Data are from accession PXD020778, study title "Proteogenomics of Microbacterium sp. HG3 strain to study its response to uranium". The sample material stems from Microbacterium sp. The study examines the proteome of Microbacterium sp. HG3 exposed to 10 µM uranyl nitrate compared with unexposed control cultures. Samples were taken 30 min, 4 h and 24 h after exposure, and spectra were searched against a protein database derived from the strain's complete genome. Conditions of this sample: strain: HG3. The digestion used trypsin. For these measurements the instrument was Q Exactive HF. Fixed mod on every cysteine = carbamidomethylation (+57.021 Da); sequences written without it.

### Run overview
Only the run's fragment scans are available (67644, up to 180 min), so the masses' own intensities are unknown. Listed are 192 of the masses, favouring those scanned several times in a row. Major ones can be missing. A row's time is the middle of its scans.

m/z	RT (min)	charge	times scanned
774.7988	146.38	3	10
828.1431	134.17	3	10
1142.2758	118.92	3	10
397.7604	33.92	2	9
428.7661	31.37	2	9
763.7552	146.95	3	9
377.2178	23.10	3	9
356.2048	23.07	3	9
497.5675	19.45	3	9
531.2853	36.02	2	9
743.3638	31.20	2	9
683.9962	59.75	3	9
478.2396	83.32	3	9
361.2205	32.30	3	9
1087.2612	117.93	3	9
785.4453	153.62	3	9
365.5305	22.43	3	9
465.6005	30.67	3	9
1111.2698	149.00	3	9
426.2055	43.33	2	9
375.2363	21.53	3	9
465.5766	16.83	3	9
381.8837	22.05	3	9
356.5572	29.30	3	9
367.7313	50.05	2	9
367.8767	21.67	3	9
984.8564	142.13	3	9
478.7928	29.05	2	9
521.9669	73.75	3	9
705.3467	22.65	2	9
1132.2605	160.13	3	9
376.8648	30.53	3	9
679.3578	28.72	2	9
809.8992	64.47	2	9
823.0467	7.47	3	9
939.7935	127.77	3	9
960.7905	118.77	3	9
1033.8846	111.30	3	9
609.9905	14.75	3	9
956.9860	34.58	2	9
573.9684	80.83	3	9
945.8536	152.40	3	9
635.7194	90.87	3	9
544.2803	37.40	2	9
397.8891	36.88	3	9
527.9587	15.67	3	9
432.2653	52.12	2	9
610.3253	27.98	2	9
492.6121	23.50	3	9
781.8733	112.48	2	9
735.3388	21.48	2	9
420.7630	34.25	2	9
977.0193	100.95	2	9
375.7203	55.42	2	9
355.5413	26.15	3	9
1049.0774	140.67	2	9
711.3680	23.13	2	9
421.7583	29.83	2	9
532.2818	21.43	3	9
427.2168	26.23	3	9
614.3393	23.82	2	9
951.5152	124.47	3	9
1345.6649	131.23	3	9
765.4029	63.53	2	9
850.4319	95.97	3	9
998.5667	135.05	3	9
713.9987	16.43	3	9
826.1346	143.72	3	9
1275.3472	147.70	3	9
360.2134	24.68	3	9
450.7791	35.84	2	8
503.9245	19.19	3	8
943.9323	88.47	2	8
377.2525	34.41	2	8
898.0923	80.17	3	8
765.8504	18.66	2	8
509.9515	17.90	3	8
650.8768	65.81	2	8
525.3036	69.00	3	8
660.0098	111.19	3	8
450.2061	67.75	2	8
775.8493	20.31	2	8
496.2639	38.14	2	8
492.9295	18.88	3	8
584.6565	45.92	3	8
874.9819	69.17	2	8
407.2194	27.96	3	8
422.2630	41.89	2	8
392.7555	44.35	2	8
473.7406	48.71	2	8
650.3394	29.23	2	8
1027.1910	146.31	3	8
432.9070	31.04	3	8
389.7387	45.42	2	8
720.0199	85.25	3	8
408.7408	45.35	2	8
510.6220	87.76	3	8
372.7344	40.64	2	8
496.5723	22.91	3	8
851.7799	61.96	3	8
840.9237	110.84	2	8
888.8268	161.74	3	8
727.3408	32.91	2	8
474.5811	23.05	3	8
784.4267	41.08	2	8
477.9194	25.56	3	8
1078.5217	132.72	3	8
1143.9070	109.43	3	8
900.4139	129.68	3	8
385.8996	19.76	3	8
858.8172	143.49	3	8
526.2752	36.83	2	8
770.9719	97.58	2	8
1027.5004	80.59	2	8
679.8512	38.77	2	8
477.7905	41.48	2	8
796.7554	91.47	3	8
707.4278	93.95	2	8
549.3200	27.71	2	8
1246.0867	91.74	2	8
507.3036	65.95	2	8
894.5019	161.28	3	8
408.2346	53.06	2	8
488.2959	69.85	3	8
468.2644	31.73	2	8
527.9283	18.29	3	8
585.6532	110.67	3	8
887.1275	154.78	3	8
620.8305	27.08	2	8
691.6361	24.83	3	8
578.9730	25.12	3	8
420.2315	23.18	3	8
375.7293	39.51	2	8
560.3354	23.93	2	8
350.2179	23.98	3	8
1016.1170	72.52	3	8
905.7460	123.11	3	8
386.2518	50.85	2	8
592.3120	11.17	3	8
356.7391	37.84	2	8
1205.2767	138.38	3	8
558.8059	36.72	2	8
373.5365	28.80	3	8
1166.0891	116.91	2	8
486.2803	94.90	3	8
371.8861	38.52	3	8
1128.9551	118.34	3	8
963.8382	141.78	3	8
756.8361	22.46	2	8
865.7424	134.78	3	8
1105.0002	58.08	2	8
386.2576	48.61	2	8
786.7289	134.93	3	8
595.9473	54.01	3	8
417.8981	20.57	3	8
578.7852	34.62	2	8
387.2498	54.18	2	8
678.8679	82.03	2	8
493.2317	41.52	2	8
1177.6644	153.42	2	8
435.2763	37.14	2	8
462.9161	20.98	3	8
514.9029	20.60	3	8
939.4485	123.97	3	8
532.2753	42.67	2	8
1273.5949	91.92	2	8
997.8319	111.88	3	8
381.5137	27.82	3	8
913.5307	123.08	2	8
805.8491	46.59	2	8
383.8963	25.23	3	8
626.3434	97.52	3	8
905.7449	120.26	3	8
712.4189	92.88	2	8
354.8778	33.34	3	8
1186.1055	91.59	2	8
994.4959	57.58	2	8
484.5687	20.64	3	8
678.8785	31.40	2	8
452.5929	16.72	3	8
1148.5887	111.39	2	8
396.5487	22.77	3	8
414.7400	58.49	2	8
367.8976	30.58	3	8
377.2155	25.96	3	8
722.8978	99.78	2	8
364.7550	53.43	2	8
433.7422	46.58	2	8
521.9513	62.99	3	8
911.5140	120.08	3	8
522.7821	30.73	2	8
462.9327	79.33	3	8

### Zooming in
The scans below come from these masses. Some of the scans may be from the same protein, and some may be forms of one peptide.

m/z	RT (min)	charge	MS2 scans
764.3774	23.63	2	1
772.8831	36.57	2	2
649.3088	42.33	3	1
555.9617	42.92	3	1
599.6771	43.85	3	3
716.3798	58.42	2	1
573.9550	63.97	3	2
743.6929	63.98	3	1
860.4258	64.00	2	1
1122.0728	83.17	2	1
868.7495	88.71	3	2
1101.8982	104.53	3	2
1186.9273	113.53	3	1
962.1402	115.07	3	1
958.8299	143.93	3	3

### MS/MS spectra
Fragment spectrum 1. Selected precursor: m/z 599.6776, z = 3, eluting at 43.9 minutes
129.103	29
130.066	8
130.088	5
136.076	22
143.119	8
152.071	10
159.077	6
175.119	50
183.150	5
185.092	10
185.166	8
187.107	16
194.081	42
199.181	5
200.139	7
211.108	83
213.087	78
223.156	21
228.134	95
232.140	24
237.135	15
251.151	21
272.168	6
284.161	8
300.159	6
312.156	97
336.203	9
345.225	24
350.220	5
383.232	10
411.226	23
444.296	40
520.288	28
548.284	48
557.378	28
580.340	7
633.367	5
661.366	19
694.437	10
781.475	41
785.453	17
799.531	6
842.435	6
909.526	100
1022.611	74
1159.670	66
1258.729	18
Best hit: VQPDVVHIQSHIVIGR (prob. 99%)
Protein: D-inositol 3-phosphate glycosyltransferase (F6W70_00955, A0AAD3X2S0, Microbacterium maritypicum)
Fragment assignments:
| m/z | ion |
|---|---|
| 175.12 | y1 |
| 185.09 | int. PD-28 |
| 200.14 | a2 |
| 211.11 | b2-17 |
| 213.09 | int. PD |
| 223.16 | int. HI-28 |
| 228.13 | b2 |
| 232.14 | y2 |
| 237.14 | int. VH |
| 251.15 | int. HI |
| 312.16 | int. PDV |
| 336.20 | int. VVH |
| 345.23 | y3 |
| 350.22 | int. VHI |
| 411.23 | int. PDVV |
| 444.30 | y4 |
| 548.28 | int. PDVVH |
| 557.38 | y5 |
| 580.34 | y10^2 |
| 661.37 | int. PDVVHI |
| 694.44 | y6 |
| 781.48 | y7 |
| 785.45 | y14^2 |
| 909.53 | y8 |
| 1022.61 | y9 |
| 1159.67 | y10 |
| 1258.73 | y11 |

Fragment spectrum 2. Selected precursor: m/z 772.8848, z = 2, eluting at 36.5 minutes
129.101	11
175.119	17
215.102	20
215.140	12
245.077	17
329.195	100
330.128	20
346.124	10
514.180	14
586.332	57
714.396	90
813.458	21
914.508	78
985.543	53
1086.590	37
Best hit: VDDETATVQGSLPGR (prob. 99%)
Fragment assignments:
| m/z | ion |
|---|---|
| 175.12 | y1 |
| 215.10 | b2 |
| 245.08 | int. DE |
| 329.20 | y3 |
| 330.13 | b3 |
| 346.12 | int. DET |
| 586.33 | y6 |
| 714.40 | y7 |
| 813.46 | y8 |
| 914.51 | y9 |
| 985.54 | y10 |
| 1086.59 | y11 |

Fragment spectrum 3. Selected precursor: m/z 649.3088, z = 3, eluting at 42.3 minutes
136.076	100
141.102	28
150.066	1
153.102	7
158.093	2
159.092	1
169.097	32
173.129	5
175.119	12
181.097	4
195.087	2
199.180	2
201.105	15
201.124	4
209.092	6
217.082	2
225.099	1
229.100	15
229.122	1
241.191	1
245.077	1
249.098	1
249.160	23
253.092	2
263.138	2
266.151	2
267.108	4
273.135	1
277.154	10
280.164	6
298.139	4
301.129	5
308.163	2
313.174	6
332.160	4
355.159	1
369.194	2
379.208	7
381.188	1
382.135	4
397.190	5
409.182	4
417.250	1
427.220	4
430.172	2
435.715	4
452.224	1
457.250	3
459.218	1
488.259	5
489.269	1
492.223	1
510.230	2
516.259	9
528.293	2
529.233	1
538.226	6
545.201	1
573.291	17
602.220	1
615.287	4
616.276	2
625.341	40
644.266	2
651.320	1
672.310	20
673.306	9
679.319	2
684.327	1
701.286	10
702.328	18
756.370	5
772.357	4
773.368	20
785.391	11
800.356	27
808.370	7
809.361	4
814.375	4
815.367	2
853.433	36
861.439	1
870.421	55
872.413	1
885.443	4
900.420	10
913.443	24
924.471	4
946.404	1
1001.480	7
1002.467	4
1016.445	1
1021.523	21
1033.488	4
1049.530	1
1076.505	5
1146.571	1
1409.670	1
Best hit: GVDHEYVLYPAEGHGFR (prob. 99%)
Fragment assignments:
| m/z | ion |
|---|---|
| 136.08 | immonium Y |
| 141.10 | int. PA-28 |
| 158.09 | y1-17 |
| 169.10 | int. PA |
| 175.12 | y1 |
| 195.09 | int. GH |
| 225.10 | int. DH-28 |
| 249.10 | int. HE-18 |
| 253.09 | int. DH |
| 263.14 | int. YV |
| 267.11 | int. HE |
| 298.14 | int. PAE |
| 332.16 | int. YPA |
| 355.16 | int. PAEG |
| 379.21 | y3 |
| 381.19 | a4 |
| 382.14 | int. DHE |
| 409.18 | b4 |
| 430.17 | int. HEY |
| 435.72 | y8^2 |
| 492.22 | int. PAEGH |
| 510.23 | a5 |
| 538.23 | b5 |
| 545.20 | int. DHEY |
| 573.29 | y5 |
| 684.33 | y6-18 |
| 701.29 | b6 |
| 702.33 | y6 |
| 772.36 | a7 |
| 773.37 | y7 |
| 800.36 | b7 |
| 870.42 | y8 |
| 885.44 | a8 |
| 913.44 | b8 |
| 1033.49 | y9 |
| 1076.51 | b9 |
| 1146.57 | y10 |
Further peaks fit a co-eluting peptide: YLPAPMPAGGAPR [z=2] - b2 277.15, y5 457.25, y7 625.34, y9 853.43, y10 924.47, y11 1021.52

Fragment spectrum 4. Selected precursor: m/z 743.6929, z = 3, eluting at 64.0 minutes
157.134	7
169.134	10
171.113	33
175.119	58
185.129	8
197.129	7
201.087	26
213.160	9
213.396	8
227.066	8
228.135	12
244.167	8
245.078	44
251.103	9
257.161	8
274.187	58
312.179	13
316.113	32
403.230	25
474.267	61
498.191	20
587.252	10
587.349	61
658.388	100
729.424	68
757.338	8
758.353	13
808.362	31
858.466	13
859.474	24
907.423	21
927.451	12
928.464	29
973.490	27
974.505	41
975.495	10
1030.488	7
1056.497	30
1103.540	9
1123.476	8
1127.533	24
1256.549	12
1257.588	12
Best hit: GLGIERDADEAEDEAALAEVR (prob. 99%)
Fragment assignments:
| m/z | ion |
|---|---|
| 157.13 | int. AL-28 |
| 171.11 | b2 |
| 175.12 | y1 |
| 185.13 | int. AL |
| 201.09 | int. EA |
| 227.07 | int. DE-18 |
| 228.14 | b3 |
| 245.08 | int. DE |
| 257.16 | y2-17 |
| 274.19 | y2 |
| 316.11 | int. ADE |
| 403.23 | y3 |
| 474.27 | y4 |
| 587.35 | y5 |
| 658.39 | y6 |
| 729.42 | y7 |
| 858.47 | y8 |
| 927.45 | b9 |
| 973.49 | y9 |
| 1056.50 | b10 |
| 1127.53 | b11 |

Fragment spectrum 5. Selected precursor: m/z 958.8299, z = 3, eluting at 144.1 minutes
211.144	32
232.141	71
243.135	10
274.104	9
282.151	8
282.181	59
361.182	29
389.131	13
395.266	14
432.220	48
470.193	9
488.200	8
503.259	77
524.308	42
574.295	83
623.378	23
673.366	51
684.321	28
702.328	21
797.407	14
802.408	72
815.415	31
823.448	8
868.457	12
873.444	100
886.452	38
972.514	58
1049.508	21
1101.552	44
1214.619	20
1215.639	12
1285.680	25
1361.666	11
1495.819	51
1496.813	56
Best hit: DGTDVTLLAYGSSVPLALEVAEVAAAEGR (prob. 99%)
Fragment assignments:
| m/z | ion |
|---|---|
| 211.14 | int. PL |
| 232.14 | y2 |
| 243.14 | int. LE |
| 274.10 | b3 |
| 282.18 | int. PLA |
| 361.18 | y3 |
| 389.13 | b4 |
| 395.27 | int. PLAL |
| 432.22 | y4 |
| 470.19 | b5-18 |
| 488.20 | b5 |
| 503.26 | y5 |
| 524.31 | int. PLALE |
| 574.30 | y6 |
| 623.38 | int. PLALEV |
| 673.37 | y7 |
| 684.32 | b7-18 |
| 702.33 | b7 |
| 797.41 | b8-18 |
| 802.41 | y8 |
| 815.42 | b8 |
| 873.44 | y9 |
| 886.45 | b9 |
| 972.51 | y10 |
| 1049.51 | b10 |
| 1101.55 | y11 |
| 1285.68 | y13 |
| 1361.67 | b14-18 |
| 1495.82 | y15 |
| 1496.81 | y15 isotope |

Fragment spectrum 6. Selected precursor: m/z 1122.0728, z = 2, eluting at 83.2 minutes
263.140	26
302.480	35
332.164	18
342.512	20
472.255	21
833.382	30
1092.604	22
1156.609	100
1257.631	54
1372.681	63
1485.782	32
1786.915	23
Best hit: VNSVGPGFIDTPLLANM(ox)GPEAK (prob. 90%)
Fragment assignments:
| m/z | ion |
|---|---|
| 833.38 | y8 |
| 1092.60 | y11-64 |
| 1156.61 | y11 |
| 1257.63 | y12 |
| 1372.68 | y13 |
| 1485.78 | y14 |
| 1786.92 | y17 |

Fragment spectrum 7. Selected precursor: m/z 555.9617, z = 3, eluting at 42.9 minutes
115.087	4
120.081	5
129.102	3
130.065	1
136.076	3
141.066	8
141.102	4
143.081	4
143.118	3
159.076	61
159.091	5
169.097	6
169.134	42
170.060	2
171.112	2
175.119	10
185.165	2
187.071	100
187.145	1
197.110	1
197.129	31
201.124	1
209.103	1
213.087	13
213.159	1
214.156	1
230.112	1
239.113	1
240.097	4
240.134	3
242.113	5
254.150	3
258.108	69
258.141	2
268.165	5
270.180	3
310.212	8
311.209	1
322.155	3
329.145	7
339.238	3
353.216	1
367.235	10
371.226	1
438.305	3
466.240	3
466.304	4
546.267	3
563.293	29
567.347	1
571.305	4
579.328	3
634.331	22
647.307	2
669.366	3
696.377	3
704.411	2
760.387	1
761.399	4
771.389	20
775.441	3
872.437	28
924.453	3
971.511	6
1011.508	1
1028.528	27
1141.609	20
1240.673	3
Best hit: DAAAPVLGVTHAPYQR (prob. 99%)
Fragment assignments:
| m/z | ion |
|---|---|
| 115.09 | int. AA-28 |
| 136.08 | immonium Y |
| 141.10 | int. AP-28 |
| 143.08 | int. AA |
| 143.12 | int. LG-28 |
| 159.08 | a2 |
| 169.10 | int. AP |
| 169.13 | int. PV-28 |
| 171.11 | int. LG |
| 175.12 | y1 |
| 185.17 | int. VL-28 |
| 187.07 | b2 |
| 197.13 | int. PV |
| 201.12 | int. VT |
| 209.10 | int. HA |
| 213.16 | int. VL |
| 230.11 | a3 |
| 239.11 | int. TH |
| 240.10 | b3-18 |
| 240.13 | int. AAP |
| 258.11 | b3 |
| 268.17 | int. APV |
| 270.18 | int. VLG |
| 310.21 | int. PVL |
| 329.15 | b4 |
| 367.24 | int. PVLG |
| 371.23 | int. LGVT |
| 466.24 | y3 |
| 466.30 | int. PVLGV |
| 546.27 | y4-17 |
| 563.29 | y4 |
| 567.35 | int. PVLGVT |
| 571.31 | y10^2 |
| 634.33 | y5 |
| 669.37 | y12^2 |
| 696.38 | y13-17^2 |
| 771.39 | y6 |
| 872.44 | y7 |
| 971.51 | y8 |
| 1011.51 | y9-17 |
| 1028.53 | y9 |
| 1141.61 | y10 |
| 1240.67 | y11 |

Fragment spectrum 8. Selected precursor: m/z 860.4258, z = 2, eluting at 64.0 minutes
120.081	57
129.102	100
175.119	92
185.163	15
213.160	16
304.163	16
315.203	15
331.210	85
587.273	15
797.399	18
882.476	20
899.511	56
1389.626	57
Best hit: MEQGFLDPSRLDGVR (prob. 60%)
Fragment assignments:
| m/z | ion |
|---|---|
| 120.08 | immonium F |
| 175.12 | y1 |
| 331.21 | y3 |
| 882.48 | y8-17 |
| 899.51 | y8 |
| 1389.63 | b12 |

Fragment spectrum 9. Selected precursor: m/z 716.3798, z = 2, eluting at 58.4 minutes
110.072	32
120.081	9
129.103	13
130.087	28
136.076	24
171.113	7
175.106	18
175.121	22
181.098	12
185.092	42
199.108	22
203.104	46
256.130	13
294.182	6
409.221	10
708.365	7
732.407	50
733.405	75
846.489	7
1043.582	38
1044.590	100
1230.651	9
Best hit: no reliable match

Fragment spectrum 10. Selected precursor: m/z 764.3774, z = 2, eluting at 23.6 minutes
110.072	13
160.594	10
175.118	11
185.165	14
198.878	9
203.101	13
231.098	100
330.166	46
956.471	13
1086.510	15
Best hit: TEVIEGEPM(ox)TLHR (prob. 90%)
Protein: D-inositol 3-phosphate glycosyltransferase (F6W70_00955, A0AAD3X2S0, Microbacterium maritypicum)
Fragment assignments:
| m/z | ion |
|---|---|
| 110.07 | immonium H |
| 175.12 | y1 |
| 203.10 | a2 |
| 231.10 | b2 |
| 330.17 | b3 |
| 956.47 | y8 |

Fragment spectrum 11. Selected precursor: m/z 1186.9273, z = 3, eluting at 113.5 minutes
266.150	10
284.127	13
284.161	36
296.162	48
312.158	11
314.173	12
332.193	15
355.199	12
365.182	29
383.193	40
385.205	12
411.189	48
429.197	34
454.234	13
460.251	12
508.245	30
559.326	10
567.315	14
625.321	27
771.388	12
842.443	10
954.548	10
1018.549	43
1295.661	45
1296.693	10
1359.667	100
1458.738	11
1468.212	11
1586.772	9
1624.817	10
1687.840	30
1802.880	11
Best hit: EIADPVSTSIADALTSALDTQVPEDM(ox)RGVVQGAGK at M+1 (prob. 90%)
Fragment assignments:
| m/z | ion |
|---|---|
| 266.15 | int. PVS-18 |
| 284.13 | int. ADP |
| 284.16 | int. PVS |
| 296.16 | b3-18 |
| 314.17 | b3 |
| 332.19 | y4 |
| 383.19 | int. ADPV |
| 385.21 | int. PVST |
| 411.19 | b4-18 |
| 429.20 | b4 |
| 460.25 | y5 |
| 508.25 | b5-18 |
| 559.33 | y6 |
| 625.32 | b6 |
| 954.55 | y10-64 |
| 1018.55 | y10 |
| 1359.67 | y13 |
| 1458.74 | y14 |
| 1586.77 | y15 |
| 1624.82 | b17-18 |
| 1687.84 | y16 |
| 1802.88 | y17 |

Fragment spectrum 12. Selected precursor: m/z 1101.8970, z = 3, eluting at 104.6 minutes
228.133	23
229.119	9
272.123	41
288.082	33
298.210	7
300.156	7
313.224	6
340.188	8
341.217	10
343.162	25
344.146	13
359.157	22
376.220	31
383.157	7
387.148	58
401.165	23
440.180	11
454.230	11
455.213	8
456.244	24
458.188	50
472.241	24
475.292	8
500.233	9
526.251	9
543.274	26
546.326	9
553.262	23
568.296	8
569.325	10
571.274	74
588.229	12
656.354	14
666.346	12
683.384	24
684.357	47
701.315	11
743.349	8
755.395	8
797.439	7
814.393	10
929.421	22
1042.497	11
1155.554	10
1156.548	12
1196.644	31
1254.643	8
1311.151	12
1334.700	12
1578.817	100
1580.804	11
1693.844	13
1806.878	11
Best hit: IDDGVALIADGADSAILDGPLDELRDHAVTQK (prob. 90%)
Fragment assignments:
| m/z | ion |
|---|---|
| 228.13 | int. GVA |
| 229.12 | b2 |
| 272.12 | int. DGV |
| 288.08 | int. DDG |
| 298.21 | int. ALI |
| 300.16 | int. IAD |
| 341.22 | int. GVAL |
| 343.16 | int. DGVA |
| 344.15 | b3 |
| 376.22 | y3 |
| 383.16 | b4-18 |
| 401.17 | b4 |
| 455.21 | int. PLDE |
| 472.24 | a5 |
| 475.29 | y4 |
| 500.23 | b5 |
| 543.27 | a6 |
| 546.33 | y5 |
| 553.26 | b6-18 |
| 568.30 | int. PLDEL |
| 571.27 | b6 |
| 666.35 | b7-18 |
| 683.38 | y6 |
| 684.36 | b7 |
| 797.44 | b8 |
| 1196.64 | y10 |
| 1311.15 | b26^2 |
| 1578.82 | y14 |
| 1693.84 | y15 |

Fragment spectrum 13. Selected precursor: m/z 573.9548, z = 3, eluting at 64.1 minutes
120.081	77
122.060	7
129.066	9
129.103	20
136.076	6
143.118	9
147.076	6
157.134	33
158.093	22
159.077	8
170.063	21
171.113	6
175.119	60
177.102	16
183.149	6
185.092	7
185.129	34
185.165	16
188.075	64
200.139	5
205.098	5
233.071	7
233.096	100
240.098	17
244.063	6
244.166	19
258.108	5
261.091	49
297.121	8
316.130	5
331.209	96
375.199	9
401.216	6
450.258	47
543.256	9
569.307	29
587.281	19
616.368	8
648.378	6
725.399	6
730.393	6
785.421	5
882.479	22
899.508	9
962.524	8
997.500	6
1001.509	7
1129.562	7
Best hit: MEQGFLDPSRLDGVR (prob. 90%)
Fragment assignments:
| m/z | ion |
|---|---|
| 120.08 | immonium F |
| 158.09 | y1-17 |
| 175.12 | y1 |
| 177.10 | int. GF-28 |
| 185.09 | int. PS |
| 205.10 | int. GF |
| 233.10 | a2 |
| 240.10 | int. EQ-18 |
| 258.11 | int. EQ |
| 261.09 | b2 |
| 331.21 | y3 |
| 450.26 | y8^2 |
| 569.31 | int. PSRLD |
| 730.39 | y13^2 |
| 785.42 | y7-17 |
| 882.48 | y8-17 |
| 899.51 | y8 |
| 997.50 | y9-17 |

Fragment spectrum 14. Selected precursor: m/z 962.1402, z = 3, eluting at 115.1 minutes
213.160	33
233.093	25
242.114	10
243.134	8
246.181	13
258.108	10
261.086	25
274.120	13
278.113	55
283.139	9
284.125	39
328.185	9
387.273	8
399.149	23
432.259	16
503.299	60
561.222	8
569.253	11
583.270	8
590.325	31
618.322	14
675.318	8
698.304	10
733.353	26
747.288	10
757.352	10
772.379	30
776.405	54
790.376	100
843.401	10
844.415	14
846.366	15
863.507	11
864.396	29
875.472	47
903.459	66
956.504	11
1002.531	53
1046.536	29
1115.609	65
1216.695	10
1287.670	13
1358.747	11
Best hit: YNPADDAVETTTTFGSVIVIGDDAWVK (prob. 90%)
Fragment assignments:
| m/z | ion |
|---|---|
| 213.16 | int. VI |
| 246.18 | y2 |
| 261.09 | b2-17 |
| 278.11 | b2 |
| 283.14 | int. NPA |
| 284.13 | int. PAD |
| 399.15 | int. PADD |
| 432.26 | y3 |
| 503.30 | y4 |
| 561.22 | b5 |
| 569.25 | int. PADDAV |
| 618.32 | y5 |
| 733.35 | y6 |
| 747.29 | b7 |
| 790.38 | y7 |
| 846.37 | b8 |
| 903.46 | y8 |
| 1002.53 | y9 |
| 1115.61 | y10 |
| 1358.75 | y13 |

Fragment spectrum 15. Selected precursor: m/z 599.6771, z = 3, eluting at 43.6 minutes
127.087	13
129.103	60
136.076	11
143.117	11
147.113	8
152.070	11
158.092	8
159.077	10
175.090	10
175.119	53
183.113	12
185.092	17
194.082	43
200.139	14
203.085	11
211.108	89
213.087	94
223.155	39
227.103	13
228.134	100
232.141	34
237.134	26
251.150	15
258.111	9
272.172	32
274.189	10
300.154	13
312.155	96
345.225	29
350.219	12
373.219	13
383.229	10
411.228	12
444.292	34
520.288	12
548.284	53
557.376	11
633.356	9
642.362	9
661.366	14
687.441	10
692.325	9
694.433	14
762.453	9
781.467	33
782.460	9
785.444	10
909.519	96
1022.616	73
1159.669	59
The same precursor as scan 1 and at about the same time. Shared peaks include that scan's y4, y5, y6, y7, y8, y9, y10 and y14^2.
Best hit: VQPDVVHIQSHIVIGR (prob. 99%)
Protein: D-inositol 3-phosphate glycosyltransferase (F6W70_00955, A0AAD3X2S0, Microbacterium maritypicum)
Fragment assignments:
| m/z | ion |
|---|---|
| 158.09 | y1-17 |
| 175.12 | y1 |
| 185.09 | int. PD-28 |
| 200.14 | a2 |
| 211.11 | b2-17 |
| 213.09 | int. PD |
| 223.16 | int. HI-28 |
| 228.13 | b2 |
| 232.14 | y2 |
| 237.13 | int. VH |
| 251.15 | int. HI |
| 312.16 | int. PDV |
| 345.23 | y3 |
| 350.22 | int. VHI |
| 444.29 | y4 |
| 548.28 | int. PDVVH |
| 557.38 | y5 |
| 661.37 | int. PDVVHI |
| 694.43 | y6 |
| 781.47 | y7 |
| 785.44 | y14^2 |
| 909.52 | y8 |
| 1022.62 | y9 |
| 1159.67 | y10 |

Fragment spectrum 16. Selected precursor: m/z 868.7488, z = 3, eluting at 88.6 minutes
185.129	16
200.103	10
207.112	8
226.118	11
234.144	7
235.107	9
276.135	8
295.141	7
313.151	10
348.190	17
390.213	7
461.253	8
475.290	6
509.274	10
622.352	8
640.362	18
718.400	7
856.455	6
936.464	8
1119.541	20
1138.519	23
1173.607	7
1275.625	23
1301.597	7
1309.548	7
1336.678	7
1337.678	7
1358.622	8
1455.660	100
Best hit: PAGSLTLFSFQPGYSDSMKEAGWK (prob. 90%)
Fragment assignments:
| m/z | ion |
|---|---|
| 207.11 | int. FS-28 |
| 226.12 | b3 |
| 235.11 | int. FS |
| 276.14 | int. FQ |
| 295.14 | b4-18 |
| 313.15 | b4 |
| 348.19 | int. LFS |
| 390.21 | y3 |
| 461.25 | y4 |
| 475.29 | int. LTLF |
| 509.27 | b6-18 |
| 622.35 | b7-18 |
| 640.36 | b7 |
| 718.40 | y6 |
| 856.46 | b9-18 |
| 936.46 | y8 |
| 1138.52 | y10 |
| 1301.60 | y11 |
| 1358.62 | y12 |
| 1455.66 | y13 |

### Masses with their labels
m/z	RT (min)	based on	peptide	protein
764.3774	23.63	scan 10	TEVIEGEPM(ox)TLHR	D-inositol 3-phosphate glycosyltransferase (A0AAD3X2S0)
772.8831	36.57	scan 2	VDDETATVQGSLPGR	-
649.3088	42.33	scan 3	GVDHEYVLYPAEGHGFR	-
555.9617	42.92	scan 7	DAAAPVLGVTHAPYQR	-
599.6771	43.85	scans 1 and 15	VQPDVVHIQSHIVIGR	D-inositol 3-phosphate glycosyltransferase (A0AAD3X2S0)
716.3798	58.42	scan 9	unassigned	-
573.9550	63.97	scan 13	MEQGFLDPSRLDGVR	-
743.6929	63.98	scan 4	GLGIERDADEAEDEAALAEVR	-
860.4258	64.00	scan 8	MEQGFLDPSRLDGVR (uncertain)	-
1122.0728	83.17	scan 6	VNSVGPGFIDTPLLANM(ox)GPEAK	-
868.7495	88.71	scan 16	PAGSLTLFSFQPGYSDSMKEAGWK	-
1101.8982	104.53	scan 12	IDDGVALIADGADSAILDGPLDELRDHAVTQK	-
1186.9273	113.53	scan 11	EIADPVSTSIADALTSALDTQVPEDM(ox)RGVVQGAGK at M+1	-
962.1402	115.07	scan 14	YNPADDAVETTTTFGSVIVIGDDAWVK	-
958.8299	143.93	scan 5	DGTDVTLLAYGSSVPLALEVAEVAAAEGR	-

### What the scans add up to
- Scans 1, 10 and 15: 2 peptides of D-inositol 3-phosphate glycosyltransferase (F6W70_00955, A0AAD3X2S0, Microbacterium maritypicum). These scans cover residues 75-87 and 118-133 of its 410 residues.